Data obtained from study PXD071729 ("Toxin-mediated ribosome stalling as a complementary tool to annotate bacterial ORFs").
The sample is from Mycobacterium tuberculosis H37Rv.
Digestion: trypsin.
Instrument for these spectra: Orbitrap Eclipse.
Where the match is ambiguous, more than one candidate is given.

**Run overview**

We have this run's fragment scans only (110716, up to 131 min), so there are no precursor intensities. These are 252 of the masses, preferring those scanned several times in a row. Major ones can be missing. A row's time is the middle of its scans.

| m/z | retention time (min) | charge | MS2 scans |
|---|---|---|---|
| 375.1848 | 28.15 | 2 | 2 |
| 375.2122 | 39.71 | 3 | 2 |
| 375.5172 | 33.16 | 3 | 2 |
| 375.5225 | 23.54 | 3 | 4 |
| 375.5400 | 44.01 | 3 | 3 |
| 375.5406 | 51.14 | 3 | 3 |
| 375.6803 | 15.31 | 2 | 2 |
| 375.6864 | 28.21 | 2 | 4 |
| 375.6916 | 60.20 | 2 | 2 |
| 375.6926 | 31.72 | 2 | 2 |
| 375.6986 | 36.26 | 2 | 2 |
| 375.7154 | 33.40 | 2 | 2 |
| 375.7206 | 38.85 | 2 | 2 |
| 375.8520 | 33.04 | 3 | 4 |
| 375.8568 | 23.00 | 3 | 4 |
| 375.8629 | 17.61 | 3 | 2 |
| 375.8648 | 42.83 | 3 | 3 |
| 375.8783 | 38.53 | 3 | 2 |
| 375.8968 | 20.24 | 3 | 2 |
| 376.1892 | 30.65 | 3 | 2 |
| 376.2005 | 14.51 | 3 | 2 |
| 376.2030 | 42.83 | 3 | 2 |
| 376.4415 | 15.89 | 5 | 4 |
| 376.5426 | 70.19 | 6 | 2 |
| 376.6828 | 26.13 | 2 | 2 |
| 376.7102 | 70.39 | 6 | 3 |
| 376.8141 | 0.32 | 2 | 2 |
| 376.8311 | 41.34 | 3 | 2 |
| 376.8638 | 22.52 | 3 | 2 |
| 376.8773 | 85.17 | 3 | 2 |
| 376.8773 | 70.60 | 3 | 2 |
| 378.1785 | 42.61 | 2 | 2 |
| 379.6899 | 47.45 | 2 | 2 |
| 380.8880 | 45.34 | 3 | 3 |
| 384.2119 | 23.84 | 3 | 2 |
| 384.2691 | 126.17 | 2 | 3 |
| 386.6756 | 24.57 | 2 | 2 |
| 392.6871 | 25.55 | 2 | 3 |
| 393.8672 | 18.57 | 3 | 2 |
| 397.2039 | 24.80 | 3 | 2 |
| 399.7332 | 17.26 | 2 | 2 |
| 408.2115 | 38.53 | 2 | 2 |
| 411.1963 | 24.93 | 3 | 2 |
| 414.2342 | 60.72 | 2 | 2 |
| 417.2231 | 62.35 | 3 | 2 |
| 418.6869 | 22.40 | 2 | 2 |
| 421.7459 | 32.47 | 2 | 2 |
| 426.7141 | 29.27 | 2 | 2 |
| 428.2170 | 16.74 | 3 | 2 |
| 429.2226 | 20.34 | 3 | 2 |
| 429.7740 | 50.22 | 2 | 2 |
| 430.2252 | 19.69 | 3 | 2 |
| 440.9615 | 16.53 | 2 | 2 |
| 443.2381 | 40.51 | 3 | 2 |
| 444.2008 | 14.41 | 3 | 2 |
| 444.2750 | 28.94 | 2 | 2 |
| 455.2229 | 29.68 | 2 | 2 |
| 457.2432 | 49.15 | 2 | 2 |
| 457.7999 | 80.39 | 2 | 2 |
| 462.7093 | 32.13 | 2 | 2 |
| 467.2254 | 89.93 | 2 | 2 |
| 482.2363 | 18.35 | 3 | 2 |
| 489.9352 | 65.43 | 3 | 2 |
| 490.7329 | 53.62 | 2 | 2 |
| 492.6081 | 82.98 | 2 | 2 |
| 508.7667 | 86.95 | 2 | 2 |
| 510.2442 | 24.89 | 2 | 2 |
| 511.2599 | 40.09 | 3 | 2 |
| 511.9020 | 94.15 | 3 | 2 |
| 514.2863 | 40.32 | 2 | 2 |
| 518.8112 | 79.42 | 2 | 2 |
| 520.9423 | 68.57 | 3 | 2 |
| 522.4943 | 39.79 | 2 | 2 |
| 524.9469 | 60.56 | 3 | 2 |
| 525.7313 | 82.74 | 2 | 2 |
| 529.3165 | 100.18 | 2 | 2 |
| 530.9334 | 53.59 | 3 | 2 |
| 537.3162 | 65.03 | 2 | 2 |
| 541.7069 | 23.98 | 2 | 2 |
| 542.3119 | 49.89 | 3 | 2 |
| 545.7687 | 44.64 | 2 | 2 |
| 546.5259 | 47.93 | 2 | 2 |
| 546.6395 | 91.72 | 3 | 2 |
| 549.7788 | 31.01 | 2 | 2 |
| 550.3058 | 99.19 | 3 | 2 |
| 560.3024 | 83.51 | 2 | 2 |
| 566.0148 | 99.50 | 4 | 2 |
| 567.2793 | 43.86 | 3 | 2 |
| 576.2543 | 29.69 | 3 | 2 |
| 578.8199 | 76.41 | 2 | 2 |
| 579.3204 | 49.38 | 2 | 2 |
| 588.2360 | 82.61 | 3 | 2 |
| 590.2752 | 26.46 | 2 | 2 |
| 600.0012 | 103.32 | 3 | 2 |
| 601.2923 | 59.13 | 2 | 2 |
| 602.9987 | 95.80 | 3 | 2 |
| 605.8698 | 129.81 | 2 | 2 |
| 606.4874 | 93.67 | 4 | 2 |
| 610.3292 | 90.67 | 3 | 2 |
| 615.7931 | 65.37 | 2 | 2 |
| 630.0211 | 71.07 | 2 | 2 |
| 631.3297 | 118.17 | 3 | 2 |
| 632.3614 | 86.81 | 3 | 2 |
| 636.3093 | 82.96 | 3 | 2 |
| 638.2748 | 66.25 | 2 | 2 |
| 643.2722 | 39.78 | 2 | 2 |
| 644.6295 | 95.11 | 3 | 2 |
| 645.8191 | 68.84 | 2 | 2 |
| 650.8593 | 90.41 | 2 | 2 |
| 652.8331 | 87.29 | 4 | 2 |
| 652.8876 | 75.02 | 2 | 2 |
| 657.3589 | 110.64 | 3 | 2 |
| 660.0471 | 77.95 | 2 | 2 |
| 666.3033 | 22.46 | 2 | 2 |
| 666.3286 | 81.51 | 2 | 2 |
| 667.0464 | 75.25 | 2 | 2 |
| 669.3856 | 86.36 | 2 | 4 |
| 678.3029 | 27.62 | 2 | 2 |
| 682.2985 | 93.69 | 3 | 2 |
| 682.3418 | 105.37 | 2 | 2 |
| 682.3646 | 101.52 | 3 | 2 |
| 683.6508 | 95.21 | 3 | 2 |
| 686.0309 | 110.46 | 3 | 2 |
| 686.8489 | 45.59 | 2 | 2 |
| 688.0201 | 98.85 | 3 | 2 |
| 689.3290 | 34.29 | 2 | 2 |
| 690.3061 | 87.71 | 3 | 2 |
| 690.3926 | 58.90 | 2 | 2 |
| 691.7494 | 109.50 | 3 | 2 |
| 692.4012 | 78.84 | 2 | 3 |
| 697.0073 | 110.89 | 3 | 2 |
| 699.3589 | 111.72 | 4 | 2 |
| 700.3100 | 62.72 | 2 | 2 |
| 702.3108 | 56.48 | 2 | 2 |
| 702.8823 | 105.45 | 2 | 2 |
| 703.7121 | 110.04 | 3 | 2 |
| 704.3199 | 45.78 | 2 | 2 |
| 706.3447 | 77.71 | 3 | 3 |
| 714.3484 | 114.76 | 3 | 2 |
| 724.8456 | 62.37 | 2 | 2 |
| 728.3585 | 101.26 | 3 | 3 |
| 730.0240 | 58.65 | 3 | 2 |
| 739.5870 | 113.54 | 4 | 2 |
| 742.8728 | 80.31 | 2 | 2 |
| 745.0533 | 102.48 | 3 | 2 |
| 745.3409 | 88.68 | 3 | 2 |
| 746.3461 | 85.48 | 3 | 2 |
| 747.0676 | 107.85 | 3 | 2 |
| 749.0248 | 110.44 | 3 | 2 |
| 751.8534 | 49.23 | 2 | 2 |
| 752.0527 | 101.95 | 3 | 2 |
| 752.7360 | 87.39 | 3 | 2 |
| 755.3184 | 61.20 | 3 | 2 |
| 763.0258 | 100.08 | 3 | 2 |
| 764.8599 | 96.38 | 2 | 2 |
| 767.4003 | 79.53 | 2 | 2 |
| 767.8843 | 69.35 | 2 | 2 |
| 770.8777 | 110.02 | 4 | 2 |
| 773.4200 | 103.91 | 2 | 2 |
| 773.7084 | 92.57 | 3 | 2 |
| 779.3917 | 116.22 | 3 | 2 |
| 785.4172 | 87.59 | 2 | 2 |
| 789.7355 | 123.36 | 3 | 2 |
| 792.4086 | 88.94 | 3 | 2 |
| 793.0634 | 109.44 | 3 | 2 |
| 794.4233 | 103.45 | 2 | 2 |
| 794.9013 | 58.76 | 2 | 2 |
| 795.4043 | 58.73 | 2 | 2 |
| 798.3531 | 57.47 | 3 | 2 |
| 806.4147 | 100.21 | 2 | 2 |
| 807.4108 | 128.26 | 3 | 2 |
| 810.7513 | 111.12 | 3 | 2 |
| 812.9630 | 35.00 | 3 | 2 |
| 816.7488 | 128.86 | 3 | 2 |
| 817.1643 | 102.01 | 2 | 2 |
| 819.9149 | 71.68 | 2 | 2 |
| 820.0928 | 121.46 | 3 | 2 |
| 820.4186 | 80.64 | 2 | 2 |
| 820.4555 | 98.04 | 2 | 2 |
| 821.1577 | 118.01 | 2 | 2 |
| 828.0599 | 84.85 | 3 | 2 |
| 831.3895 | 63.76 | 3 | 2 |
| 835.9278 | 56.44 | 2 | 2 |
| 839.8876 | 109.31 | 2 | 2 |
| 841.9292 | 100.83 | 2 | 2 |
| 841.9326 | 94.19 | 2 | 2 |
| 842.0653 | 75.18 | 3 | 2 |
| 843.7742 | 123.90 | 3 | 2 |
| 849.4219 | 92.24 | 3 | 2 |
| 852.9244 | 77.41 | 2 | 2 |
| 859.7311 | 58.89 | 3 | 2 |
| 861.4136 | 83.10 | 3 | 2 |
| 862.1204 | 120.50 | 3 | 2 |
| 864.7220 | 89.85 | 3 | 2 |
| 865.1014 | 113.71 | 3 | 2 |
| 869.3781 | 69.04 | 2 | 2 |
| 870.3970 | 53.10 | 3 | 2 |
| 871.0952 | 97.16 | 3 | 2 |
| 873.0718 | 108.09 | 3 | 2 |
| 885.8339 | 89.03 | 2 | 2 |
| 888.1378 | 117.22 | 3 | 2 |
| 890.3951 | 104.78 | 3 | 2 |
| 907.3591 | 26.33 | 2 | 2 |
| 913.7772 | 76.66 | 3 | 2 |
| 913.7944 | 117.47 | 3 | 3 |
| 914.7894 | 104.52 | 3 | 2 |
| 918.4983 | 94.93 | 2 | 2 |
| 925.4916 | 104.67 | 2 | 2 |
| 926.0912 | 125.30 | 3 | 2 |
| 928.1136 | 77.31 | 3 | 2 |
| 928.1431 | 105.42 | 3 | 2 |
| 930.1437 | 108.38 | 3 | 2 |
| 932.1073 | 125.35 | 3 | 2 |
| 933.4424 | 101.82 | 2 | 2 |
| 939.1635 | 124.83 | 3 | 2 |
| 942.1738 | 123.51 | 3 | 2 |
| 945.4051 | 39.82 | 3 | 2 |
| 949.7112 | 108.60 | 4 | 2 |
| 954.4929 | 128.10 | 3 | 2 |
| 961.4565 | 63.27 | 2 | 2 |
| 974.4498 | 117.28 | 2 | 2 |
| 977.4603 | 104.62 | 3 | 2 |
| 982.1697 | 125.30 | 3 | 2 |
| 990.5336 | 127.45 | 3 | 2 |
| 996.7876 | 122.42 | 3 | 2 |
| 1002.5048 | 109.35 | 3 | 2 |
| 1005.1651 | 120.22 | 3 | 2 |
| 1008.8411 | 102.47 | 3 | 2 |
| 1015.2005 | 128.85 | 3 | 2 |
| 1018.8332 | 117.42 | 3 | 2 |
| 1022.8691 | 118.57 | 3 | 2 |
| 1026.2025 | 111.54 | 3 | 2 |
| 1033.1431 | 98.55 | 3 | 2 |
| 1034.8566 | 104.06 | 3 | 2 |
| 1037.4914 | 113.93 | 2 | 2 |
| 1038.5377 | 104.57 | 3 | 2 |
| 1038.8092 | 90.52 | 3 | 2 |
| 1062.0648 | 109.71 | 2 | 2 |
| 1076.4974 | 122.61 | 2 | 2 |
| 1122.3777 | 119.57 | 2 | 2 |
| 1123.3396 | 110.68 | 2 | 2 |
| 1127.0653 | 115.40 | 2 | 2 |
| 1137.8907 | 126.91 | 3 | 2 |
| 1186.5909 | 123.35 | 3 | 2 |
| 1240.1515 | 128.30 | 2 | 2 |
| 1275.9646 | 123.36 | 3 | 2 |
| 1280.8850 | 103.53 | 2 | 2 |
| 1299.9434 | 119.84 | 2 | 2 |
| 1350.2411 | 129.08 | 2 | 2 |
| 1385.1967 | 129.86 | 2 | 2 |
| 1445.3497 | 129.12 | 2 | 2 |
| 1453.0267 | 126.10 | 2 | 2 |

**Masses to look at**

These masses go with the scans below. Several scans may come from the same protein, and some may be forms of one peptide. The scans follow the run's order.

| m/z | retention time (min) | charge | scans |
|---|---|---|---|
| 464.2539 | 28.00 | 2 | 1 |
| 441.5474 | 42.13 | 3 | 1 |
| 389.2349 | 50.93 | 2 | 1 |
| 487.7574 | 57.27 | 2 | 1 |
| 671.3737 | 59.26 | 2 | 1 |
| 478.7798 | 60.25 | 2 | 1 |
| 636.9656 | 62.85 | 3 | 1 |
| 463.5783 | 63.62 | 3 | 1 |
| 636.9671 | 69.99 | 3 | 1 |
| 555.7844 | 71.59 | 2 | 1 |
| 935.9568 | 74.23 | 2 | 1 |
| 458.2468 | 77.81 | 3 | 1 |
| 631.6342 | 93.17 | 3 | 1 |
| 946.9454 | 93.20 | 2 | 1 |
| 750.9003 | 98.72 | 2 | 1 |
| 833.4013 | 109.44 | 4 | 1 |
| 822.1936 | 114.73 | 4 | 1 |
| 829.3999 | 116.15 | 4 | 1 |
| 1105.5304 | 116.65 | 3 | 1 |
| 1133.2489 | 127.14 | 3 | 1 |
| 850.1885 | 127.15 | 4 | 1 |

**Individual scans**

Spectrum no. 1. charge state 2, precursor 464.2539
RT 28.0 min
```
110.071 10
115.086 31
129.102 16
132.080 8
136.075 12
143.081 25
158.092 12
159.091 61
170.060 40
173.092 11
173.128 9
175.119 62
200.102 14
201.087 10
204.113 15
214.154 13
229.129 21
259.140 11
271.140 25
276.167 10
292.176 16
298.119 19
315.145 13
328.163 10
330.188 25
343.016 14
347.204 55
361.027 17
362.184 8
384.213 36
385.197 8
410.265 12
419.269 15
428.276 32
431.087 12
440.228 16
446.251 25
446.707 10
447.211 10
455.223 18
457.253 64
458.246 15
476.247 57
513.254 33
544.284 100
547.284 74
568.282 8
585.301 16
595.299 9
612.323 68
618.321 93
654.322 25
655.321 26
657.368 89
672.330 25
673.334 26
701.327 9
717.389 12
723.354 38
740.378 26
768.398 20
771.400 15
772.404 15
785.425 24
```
Fragment ions: 544.284 y5+; 657.368 y6+; 457.253 y4+; 175.119 y1+; 384.213 y7-H2O++; 115.086 a2+; 271.140 b3+; 143.081 b2+; 785.425 y7+; 229.129 y4++; 768.398 y7-NH3+; 440.228 y4-NH3+; 158.092 y1-NH3+
Candidate sequences:
1. AAQLSPNAR | almost certain
Probably mixed in: KQAQESVAAEATR (3+), giving 276.167 y2+; 347.204 y3+; 476.247 y4+; 547.284 y5+; 585.301 b5+; 618.321 y6+; 672.330 b6+; 717.389 y7+; 771.400 b7+

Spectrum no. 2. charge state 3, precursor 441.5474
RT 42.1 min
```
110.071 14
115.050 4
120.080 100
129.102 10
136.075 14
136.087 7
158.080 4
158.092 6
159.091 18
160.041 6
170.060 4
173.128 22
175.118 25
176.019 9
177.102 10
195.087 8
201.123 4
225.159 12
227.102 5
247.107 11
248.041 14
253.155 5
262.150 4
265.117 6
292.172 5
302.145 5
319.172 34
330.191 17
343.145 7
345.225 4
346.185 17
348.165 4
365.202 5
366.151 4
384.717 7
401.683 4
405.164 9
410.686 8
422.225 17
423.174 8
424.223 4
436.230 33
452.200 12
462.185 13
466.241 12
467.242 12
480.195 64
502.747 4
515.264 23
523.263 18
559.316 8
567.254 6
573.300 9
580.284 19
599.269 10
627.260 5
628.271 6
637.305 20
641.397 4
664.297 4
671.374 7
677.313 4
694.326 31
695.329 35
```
Fragment ions: 175.118 y1+; 515.264 y8++; 159.091 imm. W; 422.225 y7++; 136.075 imm. Y; 573.300 y5+; 265.117 a2+; 158.092 y1-NH3+; 365.202 y6++
Candidate sequences:
1. EYWNRPEATR picked at isotope +1 | more likely than not

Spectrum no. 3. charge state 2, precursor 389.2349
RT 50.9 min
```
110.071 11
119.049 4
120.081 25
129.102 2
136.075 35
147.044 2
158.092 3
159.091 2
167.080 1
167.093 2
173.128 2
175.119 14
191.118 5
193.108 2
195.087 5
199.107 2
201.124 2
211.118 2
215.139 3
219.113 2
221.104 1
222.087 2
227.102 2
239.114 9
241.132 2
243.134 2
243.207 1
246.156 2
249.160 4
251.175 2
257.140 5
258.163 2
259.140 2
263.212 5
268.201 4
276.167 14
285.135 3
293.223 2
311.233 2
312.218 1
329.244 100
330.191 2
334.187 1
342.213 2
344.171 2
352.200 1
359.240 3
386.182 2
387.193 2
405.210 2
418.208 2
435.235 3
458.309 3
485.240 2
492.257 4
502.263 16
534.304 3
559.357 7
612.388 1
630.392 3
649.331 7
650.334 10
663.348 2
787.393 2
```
Fragment ions: 120.081 imm. F; 175.119 y1+; 559.357 y5+; 191.118 a2+; 359.240 y3+; 158.092 y1-NH3+; 458.309 y4+; 630.392 y6+; 246.156 y2+; 342.213 y3-NH3+; 219.113 b2+; 612.388 y6-H2O+
Candidate sequences:
1. FATVIAR | almost certain

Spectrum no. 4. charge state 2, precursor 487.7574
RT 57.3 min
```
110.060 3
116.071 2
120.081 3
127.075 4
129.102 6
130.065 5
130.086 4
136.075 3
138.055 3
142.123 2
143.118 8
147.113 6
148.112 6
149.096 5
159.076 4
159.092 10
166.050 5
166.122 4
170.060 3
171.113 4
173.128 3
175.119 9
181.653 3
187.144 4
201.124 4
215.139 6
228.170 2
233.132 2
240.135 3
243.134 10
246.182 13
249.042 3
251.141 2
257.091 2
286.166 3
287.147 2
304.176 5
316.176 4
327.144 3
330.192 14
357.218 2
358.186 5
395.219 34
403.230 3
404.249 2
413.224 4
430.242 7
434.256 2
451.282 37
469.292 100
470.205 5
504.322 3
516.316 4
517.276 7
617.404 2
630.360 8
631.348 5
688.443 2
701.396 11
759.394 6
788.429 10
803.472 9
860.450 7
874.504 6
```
Fragment ions: 701.396 y7+; 159.092 imm. W; 788.429 y8+; 175.119 y1+; 630.360 y6+; 517.276 y5+; 430.242 y4+; 327.144 b3-H2O+
Candidate sequences:
1. WSALSPTGR | highly likely

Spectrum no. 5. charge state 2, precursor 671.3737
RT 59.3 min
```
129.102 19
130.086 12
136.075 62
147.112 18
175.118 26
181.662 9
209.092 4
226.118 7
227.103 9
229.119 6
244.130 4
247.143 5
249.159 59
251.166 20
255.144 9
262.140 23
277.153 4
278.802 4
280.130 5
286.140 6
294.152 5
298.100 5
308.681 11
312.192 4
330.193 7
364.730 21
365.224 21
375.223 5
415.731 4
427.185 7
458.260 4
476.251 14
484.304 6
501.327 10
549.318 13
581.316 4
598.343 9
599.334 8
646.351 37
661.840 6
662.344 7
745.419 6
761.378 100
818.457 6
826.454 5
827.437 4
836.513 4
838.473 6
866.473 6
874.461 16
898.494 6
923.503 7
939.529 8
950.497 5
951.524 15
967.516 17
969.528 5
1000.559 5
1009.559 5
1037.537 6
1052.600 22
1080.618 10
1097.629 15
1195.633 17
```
Fragment ions: 262.140 y2+; 1052.600 a10+; 129.102 y1-H2O+; 147.112 y1+; 1195.633 b11+; 967.516 b9+; 1097.629 y10+; 549.318 y10++; 130.086 y1-NH3+; 1080.618 b10+; 227.103 b2-H2O+; 939.529 a9+; 838.473 a8+; 866.473 b8+; 950.497 b9-NH3+; 375.223 y3+; 458.260 y4-H2O+; 244.130 y2-H2O+
Candidate sequences:
1. [Acetyl]-TTPGRPLTTLDK | almost certain

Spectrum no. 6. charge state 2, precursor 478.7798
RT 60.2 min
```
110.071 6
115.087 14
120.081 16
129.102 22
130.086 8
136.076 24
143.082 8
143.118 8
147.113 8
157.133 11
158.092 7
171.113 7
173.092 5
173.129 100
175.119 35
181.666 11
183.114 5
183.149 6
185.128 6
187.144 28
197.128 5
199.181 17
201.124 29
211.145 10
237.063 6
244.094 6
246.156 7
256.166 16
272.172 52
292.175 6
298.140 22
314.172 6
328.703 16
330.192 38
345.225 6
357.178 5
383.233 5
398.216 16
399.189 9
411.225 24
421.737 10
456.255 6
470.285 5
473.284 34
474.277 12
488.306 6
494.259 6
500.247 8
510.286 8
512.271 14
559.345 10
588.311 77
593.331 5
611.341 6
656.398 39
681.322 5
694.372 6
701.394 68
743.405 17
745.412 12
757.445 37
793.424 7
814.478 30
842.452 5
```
Fragment ions: 588.311 y5+; 701.394 y6+; 175.119 y1+; 473.284 y4+; 814.478 y7+; 256.166 b3+; 115.087 a2+; 143.082 b2+; 246.156 y2+; 158.092 y1-NH3+; 345.225 y3+; 456.255 y4-NH3+; 694.372 b7-NH3+; 357.178 int. LDQ
Candidate sequences:
1. AALLDQVAR | almost certain
Probably mixed in: TVTPAELVK (2+), giving 147.113 y1+; 201.124 b2+; 488.306 y4+; 559.345 y5+; 656.398 y6+; 757.445 y7+

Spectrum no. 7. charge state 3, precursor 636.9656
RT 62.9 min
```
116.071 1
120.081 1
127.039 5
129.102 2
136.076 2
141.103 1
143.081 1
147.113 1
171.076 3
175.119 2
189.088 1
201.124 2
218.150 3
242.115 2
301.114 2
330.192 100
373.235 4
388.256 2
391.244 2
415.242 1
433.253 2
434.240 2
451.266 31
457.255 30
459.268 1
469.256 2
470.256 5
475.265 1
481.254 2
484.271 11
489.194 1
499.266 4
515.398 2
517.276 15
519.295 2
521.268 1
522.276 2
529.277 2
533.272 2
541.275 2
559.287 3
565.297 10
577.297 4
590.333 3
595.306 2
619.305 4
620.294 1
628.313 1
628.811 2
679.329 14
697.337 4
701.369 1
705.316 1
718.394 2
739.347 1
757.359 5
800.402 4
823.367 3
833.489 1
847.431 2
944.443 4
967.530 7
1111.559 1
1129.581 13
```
Fragment ions: 590.333 y6+; 218.150 y2+; 171.076 b2-H2O+; 388.256 y4+; 129.102 y1-H2O+; 718.394 y7+; 847.431 y8+; 519.295 y5+; 242.115 b3-H2O+; 201.124 y2-NH3+; 189.088 b2+; 489.194 b5+; 147.113 y1+; 701.369 y7-NH3+
Candidate sequences:
1. STANDIQANM[Oxidation]EQAMGIAK | highly likely

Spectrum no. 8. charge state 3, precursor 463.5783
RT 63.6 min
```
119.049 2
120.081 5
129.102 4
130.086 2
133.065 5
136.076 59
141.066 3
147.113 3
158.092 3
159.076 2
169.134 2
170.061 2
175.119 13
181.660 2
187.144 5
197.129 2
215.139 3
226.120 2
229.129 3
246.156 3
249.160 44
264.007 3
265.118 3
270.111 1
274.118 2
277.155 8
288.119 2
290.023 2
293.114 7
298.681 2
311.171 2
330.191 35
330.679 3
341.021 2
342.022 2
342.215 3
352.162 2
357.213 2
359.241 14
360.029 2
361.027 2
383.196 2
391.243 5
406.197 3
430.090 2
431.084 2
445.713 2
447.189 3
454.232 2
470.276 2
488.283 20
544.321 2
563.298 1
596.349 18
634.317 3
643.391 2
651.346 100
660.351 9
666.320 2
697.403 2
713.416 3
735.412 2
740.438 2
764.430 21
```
Fragment ions: 596.349 y5-CH4SO+; 175.119 y1+; 660.351 y5+; 330.679 y5++; 158.092 y1-NH3+; 288.119 b3+; 298.681 y5-CH4SO++; 383.196 b4-H2O+; 697.403 y6-CH4SO+; 159.076 a2+; 270.111 b3-H2O+; 563.298 y4+
Candidate sequences:
1. ADTIQVTPQM[Oxidation]LR | highly likely
Probably mixed in: YLYEIAR (2+), giving 246.156 y2+; 277.155 b2+; 359.241 y3+; 488.283 y4+; 651.346 y5+; 764.430 y6+

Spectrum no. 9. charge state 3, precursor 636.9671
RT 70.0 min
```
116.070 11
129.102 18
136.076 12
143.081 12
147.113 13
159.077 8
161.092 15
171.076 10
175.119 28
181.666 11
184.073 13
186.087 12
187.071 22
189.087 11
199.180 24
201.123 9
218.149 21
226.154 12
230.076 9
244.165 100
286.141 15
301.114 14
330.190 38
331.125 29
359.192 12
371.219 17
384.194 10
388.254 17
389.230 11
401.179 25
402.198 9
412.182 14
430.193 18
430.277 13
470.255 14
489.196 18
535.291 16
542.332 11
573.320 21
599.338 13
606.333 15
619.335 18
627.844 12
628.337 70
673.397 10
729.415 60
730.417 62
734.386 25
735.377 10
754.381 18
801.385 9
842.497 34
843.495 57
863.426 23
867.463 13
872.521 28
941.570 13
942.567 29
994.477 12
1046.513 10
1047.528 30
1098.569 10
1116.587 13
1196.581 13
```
The same precursor as scan 7, but 7 min later. A modification may sit on another residue here, which would move the fragments between the two sites. Recurring here: scan 7's b2+, b5+, y1+, y2+ and y4+.
Fragment ions: 734.386 y7+; 863.426 y8+; 218.149 y2+; 129.102 y1-H2O+; 489.196 b5+; 388.254 y4+; 535.291 y5+; 161.092 a2+; 606.333 y6+; 147.113 y1+; 994.477 y9+; 189.087 b2+; 542.332 y6-CH4SO+; 171.076 b2-H2O+; 201.123 y2-NH3+; 801.385 b8+
Candidate sequences:
1. STANDIQANMEQAM[Oxidation]GIAK | almost certain
Probably mixed in: GSGEVIGVTIDPK (2+), giving 244.165 y2+; 331.125 b4+; 359.192 y3+; 430.193 b5+; 573.320 y5+; 729.415 y7+; 842.497 y8+; 941.570 y9+

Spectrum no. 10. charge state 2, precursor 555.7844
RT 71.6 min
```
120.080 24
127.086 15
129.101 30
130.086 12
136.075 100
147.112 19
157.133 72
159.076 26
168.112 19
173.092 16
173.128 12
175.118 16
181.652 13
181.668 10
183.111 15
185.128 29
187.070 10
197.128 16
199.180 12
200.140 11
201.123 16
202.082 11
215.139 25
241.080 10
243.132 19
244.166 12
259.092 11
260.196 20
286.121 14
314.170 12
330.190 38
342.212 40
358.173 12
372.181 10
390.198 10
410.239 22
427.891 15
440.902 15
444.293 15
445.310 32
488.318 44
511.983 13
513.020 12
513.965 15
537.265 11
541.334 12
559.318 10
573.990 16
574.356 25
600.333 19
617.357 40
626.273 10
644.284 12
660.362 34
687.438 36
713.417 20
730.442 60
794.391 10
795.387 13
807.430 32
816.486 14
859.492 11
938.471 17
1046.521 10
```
Fragment ions: 660.362 y6+; 807.430 y7+; 120.080 imm. F; 938.471 y8+; 173.092 b2+; 175.118 y1+; 444.293 y4+; 286.121 b3-H2O+; 559.318 y5+
Candidate sequences:
1. ATMFTDVAVR | highly likely

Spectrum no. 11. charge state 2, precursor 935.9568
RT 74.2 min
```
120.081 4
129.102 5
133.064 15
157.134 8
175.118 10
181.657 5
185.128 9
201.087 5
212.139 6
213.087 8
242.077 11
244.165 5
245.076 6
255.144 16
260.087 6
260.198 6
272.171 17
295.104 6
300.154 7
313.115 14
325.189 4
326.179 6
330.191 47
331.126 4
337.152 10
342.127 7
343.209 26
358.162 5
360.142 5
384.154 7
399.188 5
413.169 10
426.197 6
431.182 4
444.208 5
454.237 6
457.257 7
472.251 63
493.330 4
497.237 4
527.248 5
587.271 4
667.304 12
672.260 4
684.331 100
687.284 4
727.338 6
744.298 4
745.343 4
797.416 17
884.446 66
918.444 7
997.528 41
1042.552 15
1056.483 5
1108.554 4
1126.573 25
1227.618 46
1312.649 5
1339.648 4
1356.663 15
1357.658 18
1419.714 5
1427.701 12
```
Fragment ions: 684.331 y6+; 884.446 y8+; 472.251 y4+; 1227.618 y11+; 997.528 y9+; 343.209 y3+; 1126.573 y10+; 1357.658 y12+ 13C; 797.416 y7+; 272.171 y2+; 255.144 y2-NH3+; 1356.663 y12+; 1427.701 y13+; 667.304 y6-NH3+; 242.077 int. DGS-H2O; 175.118 y1+; 413.169 int. PDEA; 185.128 b2+; 213.087 int. PD; 157.134 a2+; 300.154 b3+; 342.127 int. PDE; 245.076 int. DE; 426.197 b5-H2O+; 260.087 int. DGS; 454.237 y4-H2O+; 326.179 y3-NH3+; 1056.483 b11-H2O+; 360.142 int. ETE; 201.087 int. AE; 444.208 b5+; 1108.554 y10-H2O+; 497.237 b6-H2O+; 331.126 int. ADGS; 745.343 b8+; 1339.648 y12-NH3+
Candidate sequences:
1. LADGSAETEISIPDEAPR | almost certain

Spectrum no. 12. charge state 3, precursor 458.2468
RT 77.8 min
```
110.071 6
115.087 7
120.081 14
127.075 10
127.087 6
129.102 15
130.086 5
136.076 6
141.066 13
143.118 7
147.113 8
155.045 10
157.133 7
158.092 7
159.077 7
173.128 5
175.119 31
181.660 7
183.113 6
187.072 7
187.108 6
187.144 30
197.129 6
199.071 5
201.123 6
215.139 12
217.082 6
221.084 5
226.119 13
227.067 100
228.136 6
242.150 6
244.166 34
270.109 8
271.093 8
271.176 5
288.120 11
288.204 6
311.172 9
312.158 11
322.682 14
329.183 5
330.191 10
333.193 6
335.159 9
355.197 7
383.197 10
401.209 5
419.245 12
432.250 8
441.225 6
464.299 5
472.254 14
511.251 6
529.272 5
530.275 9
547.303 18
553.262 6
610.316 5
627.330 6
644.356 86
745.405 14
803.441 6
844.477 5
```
Compared with scan 8, this peptide measures about 15.99 Da lighter. Shared peaks include scan 8's b3+ and y1+. Moved by the same mass, divided by the ion's charge: scan 8's y4+ to 547.303, y5+ to 644.356, y5++ to 322.682.
Fragment ions: 644.356 y5+; 175.119 y1+; 547.303 y4+; 322.682 y5++; 745.405 y6+; 419.245 y3+; 288.120 b3+; 383.197 b4-H2O+; 530.275 y4-NH3+; 311.172 int. QVT-H2O; 270.109 b3-H2O+; 187.072 b2+; 159.077 a2+; 158.092 y1-NH3+; 627.330 y5-NH3+; 511.251 b5-H2O+; 288.204 y2+; 271.176 y2-NH3+; 329.183 int. QVT; 844.477 y7+; 610.316 b6-H2O+
Candidate sequences:
1. ADTIQVTPQMLR | almost certain

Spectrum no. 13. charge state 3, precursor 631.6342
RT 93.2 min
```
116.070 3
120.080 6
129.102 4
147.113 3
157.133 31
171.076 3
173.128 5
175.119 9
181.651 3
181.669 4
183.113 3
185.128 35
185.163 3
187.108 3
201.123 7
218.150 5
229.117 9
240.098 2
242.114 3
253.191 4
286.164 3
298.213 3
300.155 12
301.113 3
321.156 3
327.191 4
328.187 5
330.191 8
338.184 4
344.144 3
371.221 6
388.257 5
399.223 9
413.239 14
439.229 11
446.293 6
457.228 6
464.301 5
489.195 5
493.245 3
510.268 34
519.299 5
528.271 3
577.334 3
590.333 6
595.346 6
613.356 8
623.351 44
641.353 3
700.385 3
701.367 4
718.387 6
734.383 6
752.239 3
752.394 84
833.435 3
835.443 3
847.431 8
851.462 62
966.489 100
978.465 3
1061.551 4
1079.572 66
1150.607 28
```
Compared with scan 7, the neutral mass is about 15.99 Da lighter. The peaks in common include scan 7's b5+, y1+, y2+, y4+, y5+, y6+, y7+ and y8+.
Fragment ions: 847.431 y8+; 201.123 y2-NH3+; 718.387 y7+; 590.333 y6+; 388.257 y4+; 519.299 y5+; 489.195 b5+; 218.150 y2+; 129.102 y1-H2O+; 701.367 y7-NH3+; 171.076 b2-H2O+; 978.465 y9+; 147.113 y1+; 242.114 b3-H2O+
Candidate sequences:
1. STANDIQANMEQAMGIAK | highly likely
Probably mixed in: LALDVEIATYR (2+), giving 175.119 y1+; 185.128 b2+; 298.213 b3+; 338.184 y2+; 413.239 b4+; 439.229 y3+; 510.268 y4+; 623.351 y5+; 641.353 b6+; 752.394 y6+; 851.462 y7+; 966.489 y8+; 1079.572 y9+; 1150.607 y10+

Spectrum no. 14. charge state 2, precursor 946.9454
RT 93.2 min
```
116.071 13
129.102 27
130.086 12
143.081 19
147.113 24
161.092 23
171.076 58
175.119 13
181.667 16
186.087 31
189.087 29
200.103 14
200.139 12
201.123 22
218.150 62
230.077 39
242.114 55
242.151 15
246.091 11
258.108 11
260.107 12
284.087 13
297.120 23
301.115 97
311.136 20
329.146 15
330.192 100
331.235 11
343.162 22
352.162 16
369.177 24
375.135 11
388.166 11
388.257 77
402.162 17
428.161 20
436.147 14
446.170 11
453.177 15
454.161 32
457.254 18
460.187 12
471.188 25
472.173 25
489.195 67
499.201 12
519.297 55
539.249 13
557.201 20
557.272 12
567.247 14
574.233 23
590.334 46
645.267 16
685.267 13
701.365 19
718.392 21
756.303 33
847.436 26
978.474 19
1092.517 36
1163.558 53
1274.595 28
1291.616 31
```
Same neutral mass as scan 13, in a different charge state and at about the same time. Recurring here: that scan's y1+, y2+, y4+, y5+, y6+, y7+, y8+ and y9+.
Fragment ions: 301.115 int. AND; 388.257 y4+; 489.195 b5+; 218.150 y2+; 171.076 b2-H2O+; 242.114 b3-H2O+; 519.297 y5+; 1163.558 y11+; 590.334 y6+; 230.077 int. ND; 1092.517 y10+; 1291.616 y12+; 186.087 int. AN; 189.087 b2+; 1274.595 y12-NH3+; 129.102 y1-H2O+; 847.436 y8+; 472.173 b5-NH3+; 471.188 b5-H2O+; 147.113 y1+; 161.092 a2+; 343.162 int. NDI; 201.123 y2-NH3+; 718.392 y7+; 311.136 int. EQA-H2O; 978.474 y9+; 701.365 y7-NH3+; 402.162 int. TAND; 329.146 int. EQA; 242.151 int. IQ; 200.103 int. QA; 200.139 y2-H2O+; 130.086 y1-NH3+; 460.187 int. MEQA; 260.107 int. AMG; 388.166 int. QAMG; 331.235 y3+; 258.108 int. EQ; 446.170 int. ANME; 375.135 int. NME; 246.091 int. NM
Candidate sequences:
1. STANDIQANMEQAMGIAK | almost certain

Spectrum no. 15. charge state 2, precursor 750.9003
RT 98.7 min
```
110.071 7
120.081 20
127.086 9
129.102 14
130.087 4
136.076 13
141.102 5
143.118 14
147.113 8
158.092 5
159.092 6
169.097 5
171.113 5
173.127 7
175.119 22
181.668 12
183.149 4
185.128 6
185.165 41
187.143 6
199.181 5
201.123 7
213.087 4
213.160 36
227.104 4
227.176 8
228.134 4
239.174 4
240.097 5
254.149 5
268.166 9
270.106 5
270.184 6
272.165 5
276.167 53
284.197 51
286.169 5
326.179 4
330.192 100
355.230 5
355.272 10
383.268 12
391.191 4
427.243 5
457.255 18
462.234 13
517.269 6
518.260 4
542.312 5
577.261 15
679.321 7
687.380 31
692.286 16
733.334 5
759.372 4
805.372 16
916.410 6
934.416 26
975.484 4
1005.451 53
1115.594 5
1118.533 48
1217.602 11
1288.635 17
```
Fragment ions: 276.167 y2+; 1005.451 y9+; 284.197 b3+; 1118.533 y10+; 185.165 a2+; 213.160 b2+; 934.416 y8+; 175.119 y1+; 1288.635 y12+; 692.286 y6+; 805.372 y7+; 577.261 y5+; 143.118 int. VA-CO; 462.234 y4+; 383.268 b4+; 1217.602 y11+; 355.272 a4+; 185.128 int. LA; 916.410 y8-H2O+; 270.184 int. VAV; 158.092 y1-NH3+; 171.113 int. VA; 391.191 y3+
Candidate sequences:
1. LVAVLAELDDADTR | almost certain

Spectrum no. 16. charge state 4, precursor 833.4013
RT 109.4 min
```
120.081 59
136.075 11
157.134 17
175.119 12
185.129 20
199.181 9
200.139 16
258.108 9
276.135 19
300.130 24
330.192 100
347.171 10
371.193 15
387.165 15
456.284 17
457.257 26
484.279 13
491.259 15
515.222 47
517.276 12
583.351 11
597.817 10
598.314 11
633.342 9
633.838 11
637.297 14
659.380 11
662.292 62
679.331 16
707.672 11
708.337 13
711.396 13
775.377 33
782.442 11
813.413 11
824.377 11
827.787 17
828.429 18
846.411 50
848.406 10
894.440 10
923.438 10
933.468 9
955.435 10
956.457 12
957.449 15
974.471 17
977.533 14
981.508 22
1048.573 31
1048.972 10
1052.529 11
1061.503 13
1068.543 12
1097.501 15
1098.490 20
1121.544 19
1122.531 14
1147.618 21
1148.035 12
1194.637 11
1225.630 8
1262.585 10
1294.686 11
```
Fragment ions: 662.292 y7+; 120.081 imm. F; 846.411 y9+; 515.222 y6+; 775.377 y8+; 300.130 y3+; 185.129 b2+; 276.135 int. FQ; 1121.544 y11+; 974.471 y10+; 456.284 a5+; 157.134 a2+; 387.165 y4+; 371.193 b4+; 957.449 y10-NH3+; 484.279 b5+; 1061.503 b21-NH3++; 956.457 y10-H2O+; 782.442 b8+; 583.351 b6+; 347.171 int. AFQ; 258.108 int. AEG
Candidate sequences:
1. LAEGLVQAAALM[Oxidation]EGHEADSQTAFQALFGASHGS | highly likely

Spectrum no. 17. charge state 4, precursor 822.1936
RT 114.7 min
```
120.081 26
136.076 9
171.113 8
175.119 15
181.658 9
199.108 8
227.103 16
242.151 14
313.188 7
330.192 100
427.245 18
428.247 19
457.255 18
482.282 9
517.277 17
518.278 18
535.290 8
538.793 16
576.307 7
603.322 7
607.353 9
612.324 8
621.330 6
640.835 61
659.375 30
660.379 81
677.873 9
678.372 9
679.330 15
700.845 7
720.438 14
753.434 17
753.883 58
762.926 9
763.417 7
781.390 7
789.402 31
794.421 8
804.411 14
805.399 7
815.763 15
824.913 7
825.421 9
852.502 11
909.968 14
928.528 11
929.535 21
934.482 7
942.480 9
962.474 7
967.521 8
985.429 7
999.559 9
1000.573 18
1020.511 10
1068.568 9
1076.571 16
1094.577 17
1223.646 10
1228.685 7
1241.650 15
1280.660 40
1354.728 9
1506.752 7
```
Fragment ions: 640.835 y12++; 753.883 y14++; 1280.660 y12+; 789.402 y15++; 120.081 imm. F; 753.434 y7+; 1094.577 b11+; 1076.571 b11-H2O+; 538.793 b11-H2O++; 227.103 int. PE; 175.119 y1+; 1241.650 b12+; 720.438 b7+; 242.151 int. GIA; 909.968 y18++; 852.502 y8+; 1223.646 b12-H2O+; 482.282 y4+; 678.372 b13++ 13C; 825.421 y16++ 13C; 677.873 b13++; 607.353 b6+; 762.926 b15++; 1354.728 b13+; 1068.568 y10+; 199.108 int. PE-CO; 612.324 b12-H2O++; 967.521 y9+; 171.113 b2+; 313.188 int. GIAA; 1506.752 y14+; 824.913 y16++; 621.330 b12++
Candidate sequences:
1. AVVSHIIGTESFLLGIAAPEPDTDVSALAHVR | almost certain

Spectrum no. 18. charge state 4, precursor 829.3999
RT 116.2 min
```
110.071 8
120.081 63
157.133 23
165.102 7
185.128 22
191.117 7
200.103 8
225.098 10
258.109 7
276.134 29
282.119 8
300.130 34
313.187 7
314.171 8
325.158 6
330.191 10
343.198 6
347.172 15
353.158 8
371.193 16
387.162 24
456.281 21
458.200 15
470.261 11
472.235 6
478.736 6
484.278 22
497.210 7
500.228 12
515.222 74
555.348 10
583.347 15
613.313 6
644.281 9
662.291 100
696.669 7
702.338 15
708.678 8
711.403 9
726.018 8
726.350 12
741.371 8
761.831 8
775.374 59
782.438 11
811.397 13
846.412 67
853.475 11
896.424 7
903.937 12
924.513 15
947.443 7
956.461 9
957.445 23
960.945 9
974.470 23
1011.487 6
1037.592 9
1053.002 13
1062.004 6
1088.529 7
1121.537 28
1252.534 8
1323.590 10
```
Relative to scan 16, this peptide measures about 16.01 Da lighter. Recurring here: scan 16's y3+, y4+, y6+, y7+, y8+, y9+, y10+ and y11+.
Fragment ions: 662.291 y7+; 515.222 y6+; 846.412 y9+; 120.081 imm. F; 775.374 y8+; 300.130 y3+; 276.134 int. FQ; 1121.537 y11+; 387.162 y4+; 974.470 y10+; 157.133 a2+; 957.445 y10-NH3+; 185.128 b2+; 484.278 b5+; 456.281 a5+; 371.193 b4+; 347.172 int. AFQ; 702.338 y14-H2O++; 583.347 b6+; 924.513 b10+; 458.200 y5+; 1053.002 b21-H2O++; 903.937 b18++; 782.438 b8+; 853.475 b9+; 225.098 int. SH; 555.348 a6+; 1037.592 b11+; 956.461 y10-H2O+; 711.403 b7+; 644.281 y7-H2O+; 200.103 int. QA; 314.171 b3+; 110.071 imm. H; 353.158 int. GASH; 282.119 y3-H2O+; 497.210 y6-H2O+; 258.109 int. AEG; 1088.529 b22-H2O++; 313.187 int. QAL; 1062.004 b21++; 478.736 y10-H2O++; 343.198 a4+; 1011.487 b20++
Candidate sequences:
1. LAEGLVQAAALMEGHEADSQTAFQALFGASHGS | almost certain

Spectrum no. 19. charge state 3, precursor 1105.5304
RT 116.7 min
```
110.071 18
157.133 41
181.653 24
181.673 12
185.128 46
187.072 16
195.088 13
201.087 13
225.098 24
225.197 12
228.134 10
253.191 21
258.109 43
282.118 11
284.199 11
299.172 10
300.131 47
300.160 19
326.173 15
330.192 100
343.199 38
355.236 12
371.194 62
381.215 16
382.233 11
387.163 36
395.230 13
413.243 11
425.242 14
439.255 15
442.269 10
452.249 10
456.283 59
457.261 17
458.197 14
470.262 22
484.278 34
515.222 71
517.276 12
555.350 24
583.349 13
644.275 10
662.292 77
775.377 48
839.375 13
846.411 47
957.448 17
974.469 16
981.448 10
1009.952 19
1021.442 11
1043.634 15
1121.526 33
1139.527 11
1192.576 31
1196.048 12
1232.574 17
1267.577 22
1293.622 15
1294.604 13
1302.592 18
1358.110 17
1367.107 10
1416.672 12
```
The same neutral mass as scan 18, at another charge and at about the same time. Shared peaks include that scan's y4+, y5+, y6+, y7+, y8+, y9+, y10+ and y11+.
Fragment ions: 662.292 y7+; 515.222 y6+; 371.194 b4+; 456.283 a5+; 775.377 y8+; 846.411 y9+; 300.131 y3+; 185.128 b2+; 258.109 int. AEG; 157.133 a2+; 343.199 a4+; 387.163 y4+; 484.278 b5+; 1121.526 y11+; 1192.576 y12+; 555.350 a6+; 225.098 int. SH; 110.071 imm. H; 1302.592 y26++; 1358.110 y27-NH3++; 957.448 y10-NH3+; 187.072 int. EG; 974.469 y10+; 1293.622 y13+; 458.197 y5+; 583.349 b6+; 201.087 int. AE; 839.375 y17-NH3++; 195.088 int. GH; 1196.048 y23++; 282.118 y3-H2O+; 644.275 y7-H2O+; 228.134 int. VQ; 299.172 int. VQA
Candidate sequences:
1. LAEGLVQAAALMEGHEADSQTAFQALFGASHGS | almost certain

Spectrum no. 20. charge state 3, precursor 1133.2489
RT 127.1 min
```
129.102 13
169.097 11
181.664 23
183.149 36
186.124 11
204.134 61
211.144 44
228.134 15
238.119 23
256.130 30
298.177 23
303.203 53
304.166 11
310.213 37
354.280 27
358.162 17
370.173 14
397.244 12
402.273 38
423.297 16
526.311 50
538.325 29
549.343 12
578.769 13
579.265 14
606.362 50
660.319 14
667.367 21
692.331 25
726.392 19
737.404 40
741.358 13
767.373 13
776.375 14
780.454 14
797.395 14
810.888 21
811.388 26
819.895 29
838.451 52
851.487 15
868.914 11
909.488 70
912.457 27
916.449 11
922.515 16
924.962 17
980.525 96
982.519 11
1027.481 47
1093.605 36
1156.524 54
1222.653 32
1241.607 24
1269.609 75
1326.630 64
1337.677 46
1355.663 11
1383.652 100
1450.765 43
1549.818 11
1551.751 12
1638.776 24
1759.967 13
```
Fragment ions: 1383.652 b14+; 980.525 y10+; 1269.609 b12+; 909.488 y9+; 1326.630 b13+; 204.134 y2+; 1156.524 b11+; 303.203 y3+; 838.451 y8+; 606.362 y6+; 526.311 b5+; 1027.481 b10+; 1337.677 y13+; 211.144 int. PL; 1450.765 y14+; 737.404 y7+; 402.273 y4+; 310.213 int. PLV; 1093.605 y11+; 183.149 int. PL-CO; 1222.653 y12+; 256.130 int. PAS; 538.325 int. PLVLD; 819.895 b17++; 912.457 b9+; 811.388 b17-H2O++ 13C; 692.331 b14++; 1638.776 b17+; 1241.607 a12+; 298.177 int. SPL; 238.119 int. PAS-H2O; 810.888 b17-H2O++; 667.367 int. PLVLDE; 358.162 int. DEL; 924.962 b19++; 423.297 int. PLVL; 228.134 int. VQ; 776.375 b16++; 579.265 b11++ 13C; 1759.967 y17+; 129.102 y1-H2O+; 578.769 b11++; 767.373 b16-H2O++; 549.343 y5+; 1551.751 b16+; 397.244 int. SPLV; 1355.663 a14+; 186.124 y2-H2O+; 169.097 int. PA; 304.166 int. GFV; 916.449 b19-NH3++
Candidate sequences:
1. AAVQRPSSDDELGGPASPLVLDEIAATMGFVVGK | almost certain

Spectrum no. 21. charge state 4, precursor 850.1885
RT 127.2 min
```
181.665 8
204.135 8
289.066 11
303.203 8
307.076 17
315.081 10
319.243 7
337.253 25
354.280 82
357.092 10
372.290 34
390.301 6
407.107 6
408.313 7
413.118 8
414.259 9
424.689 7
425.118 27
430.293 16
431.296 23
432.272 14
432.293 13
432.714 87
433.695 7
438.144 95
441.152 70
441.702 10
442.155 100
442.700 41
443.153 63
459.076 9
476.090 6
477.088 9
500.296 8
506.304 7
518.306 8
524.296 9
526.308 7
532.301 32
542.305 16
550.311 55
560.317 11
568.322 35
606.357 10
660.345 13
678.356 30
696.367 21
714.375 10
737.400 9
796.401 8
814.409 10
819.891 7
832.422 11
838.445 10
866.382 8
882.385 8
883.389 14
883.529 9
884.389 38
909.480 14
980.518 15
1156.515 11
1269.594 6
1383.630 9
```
The same neutral mass as scan 20, at another charge and at about the same time. The peaks in common include that scan's b17++, y2+, y3+, y6+, y7+, y8+, y9+ and y10+.
Fragment ions: 532.301 y5-NH3+; 980.518 y10+; 909.480 y9+; 660.345 y13-H2O++; 1156.515 b11+; 832.422 y33++++; 838.445 y8+; 606.357 y6+; 1383.630 b14+; 737.400 y7+; 204.135 y2+; 303.203 y3+; 819.891 b17++; 526.308 b5+; 1269.594 b12+
Candidate sequences:
1. AAVQRPSSDDELGGPASPLVLDEIAATMGFVVGK | highly likely

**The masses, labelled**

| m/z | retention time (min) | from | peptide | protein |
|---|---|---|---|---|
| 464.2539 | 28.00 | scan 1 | AAQLSPNAR | ppsD |
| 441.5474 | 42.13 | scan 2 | EYWNRPEATR picked at isotope +1 (uncertain) | fadD13, if the peptide is right |
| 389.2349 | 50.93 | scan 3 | FATVIAR | ppsD |
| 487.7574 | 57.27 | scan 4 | WSALSPTGR | ppsD |
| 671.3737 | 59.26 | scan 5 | [Acetyl]-TTPGRPLTTLDK | Conserved protein (O05777) |
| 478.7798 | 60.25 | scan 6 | AALLDQVAR | Rv0324 |
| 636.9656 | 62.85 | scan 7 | STANDIQANM[Oxidation]EQAMGIAK | esxD |
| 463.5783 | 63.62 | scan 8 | ADTIQVTPQM[Oxidation]LR | esxD |
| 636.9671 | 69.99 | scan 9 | STANDIQANMEQAM[Oxidation]GIAK | esxD |
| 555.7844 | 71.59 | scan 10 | ATMFTDVAVR | fadD13 |
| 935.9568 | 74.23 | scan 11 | LADGSAETEISIPDEAPR | ppsD |
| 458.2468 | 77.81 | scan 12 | ADTIQVTPQMLR | esxD |
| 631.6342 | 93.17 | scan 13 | STANDIQANMEQAMGIAK | esxD |
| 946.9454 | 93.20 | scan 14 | STANDIQANMEQAMGIAK | esxD |
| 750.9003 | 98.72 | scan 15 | LVAVLAELDDADTR | hemC |
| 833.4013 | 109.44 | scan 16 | LAEGLVQAAALM[Oxidation]EGHEADSQTAFQALFGASHGS | esxD |
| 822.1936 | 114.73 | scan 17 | AVVSHIIGTESFLLGIAAPEPDTDVSALAHVR | Conserved protein (O05777) |
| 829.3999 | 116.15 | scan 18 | LAEGLVQAAALMEGHEADSQTAFQALFGASHGS | esxD |
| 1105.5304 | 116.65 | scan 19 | LAEGLVQAAALMEGHEADSQTAFQALFGASHGS | esxD |
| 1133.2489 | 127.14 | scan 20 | AAVQRPSSDDELGGPASPLVLDEIAATMGFVVGK | Conserved protein (O05777) |
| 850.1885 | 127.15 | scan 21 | AAVQRPSSDDELGGPASPLVLDEIAATMGFVVGK | Conserved protein (O05777) |

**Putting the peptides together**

- Scans 1, 3, 4 and 11: 4 peptides of Phenolphthiocerol/phthiocerol polyketide synthase subunit D (ppsD, P9WQE3). These scans cover residues 8-16, 249-257, 526-532 and 1082-1099 of its 1827 residues.
- Scans 5, 17, 20 and 21: 3 peptides of Conserved protein (Rv3099c, O05777). These scans cover residues 2-13, 52-83 and 161-194 of its 283 residues.
- Scans 7, 8, 9, 12, 13, 14, 16, 18 and 19: 3 peptides of ESAT-6-like protein EsxD (esxD, O05453). These scans cover residues 2-31 and 75-107 of its 107 residues.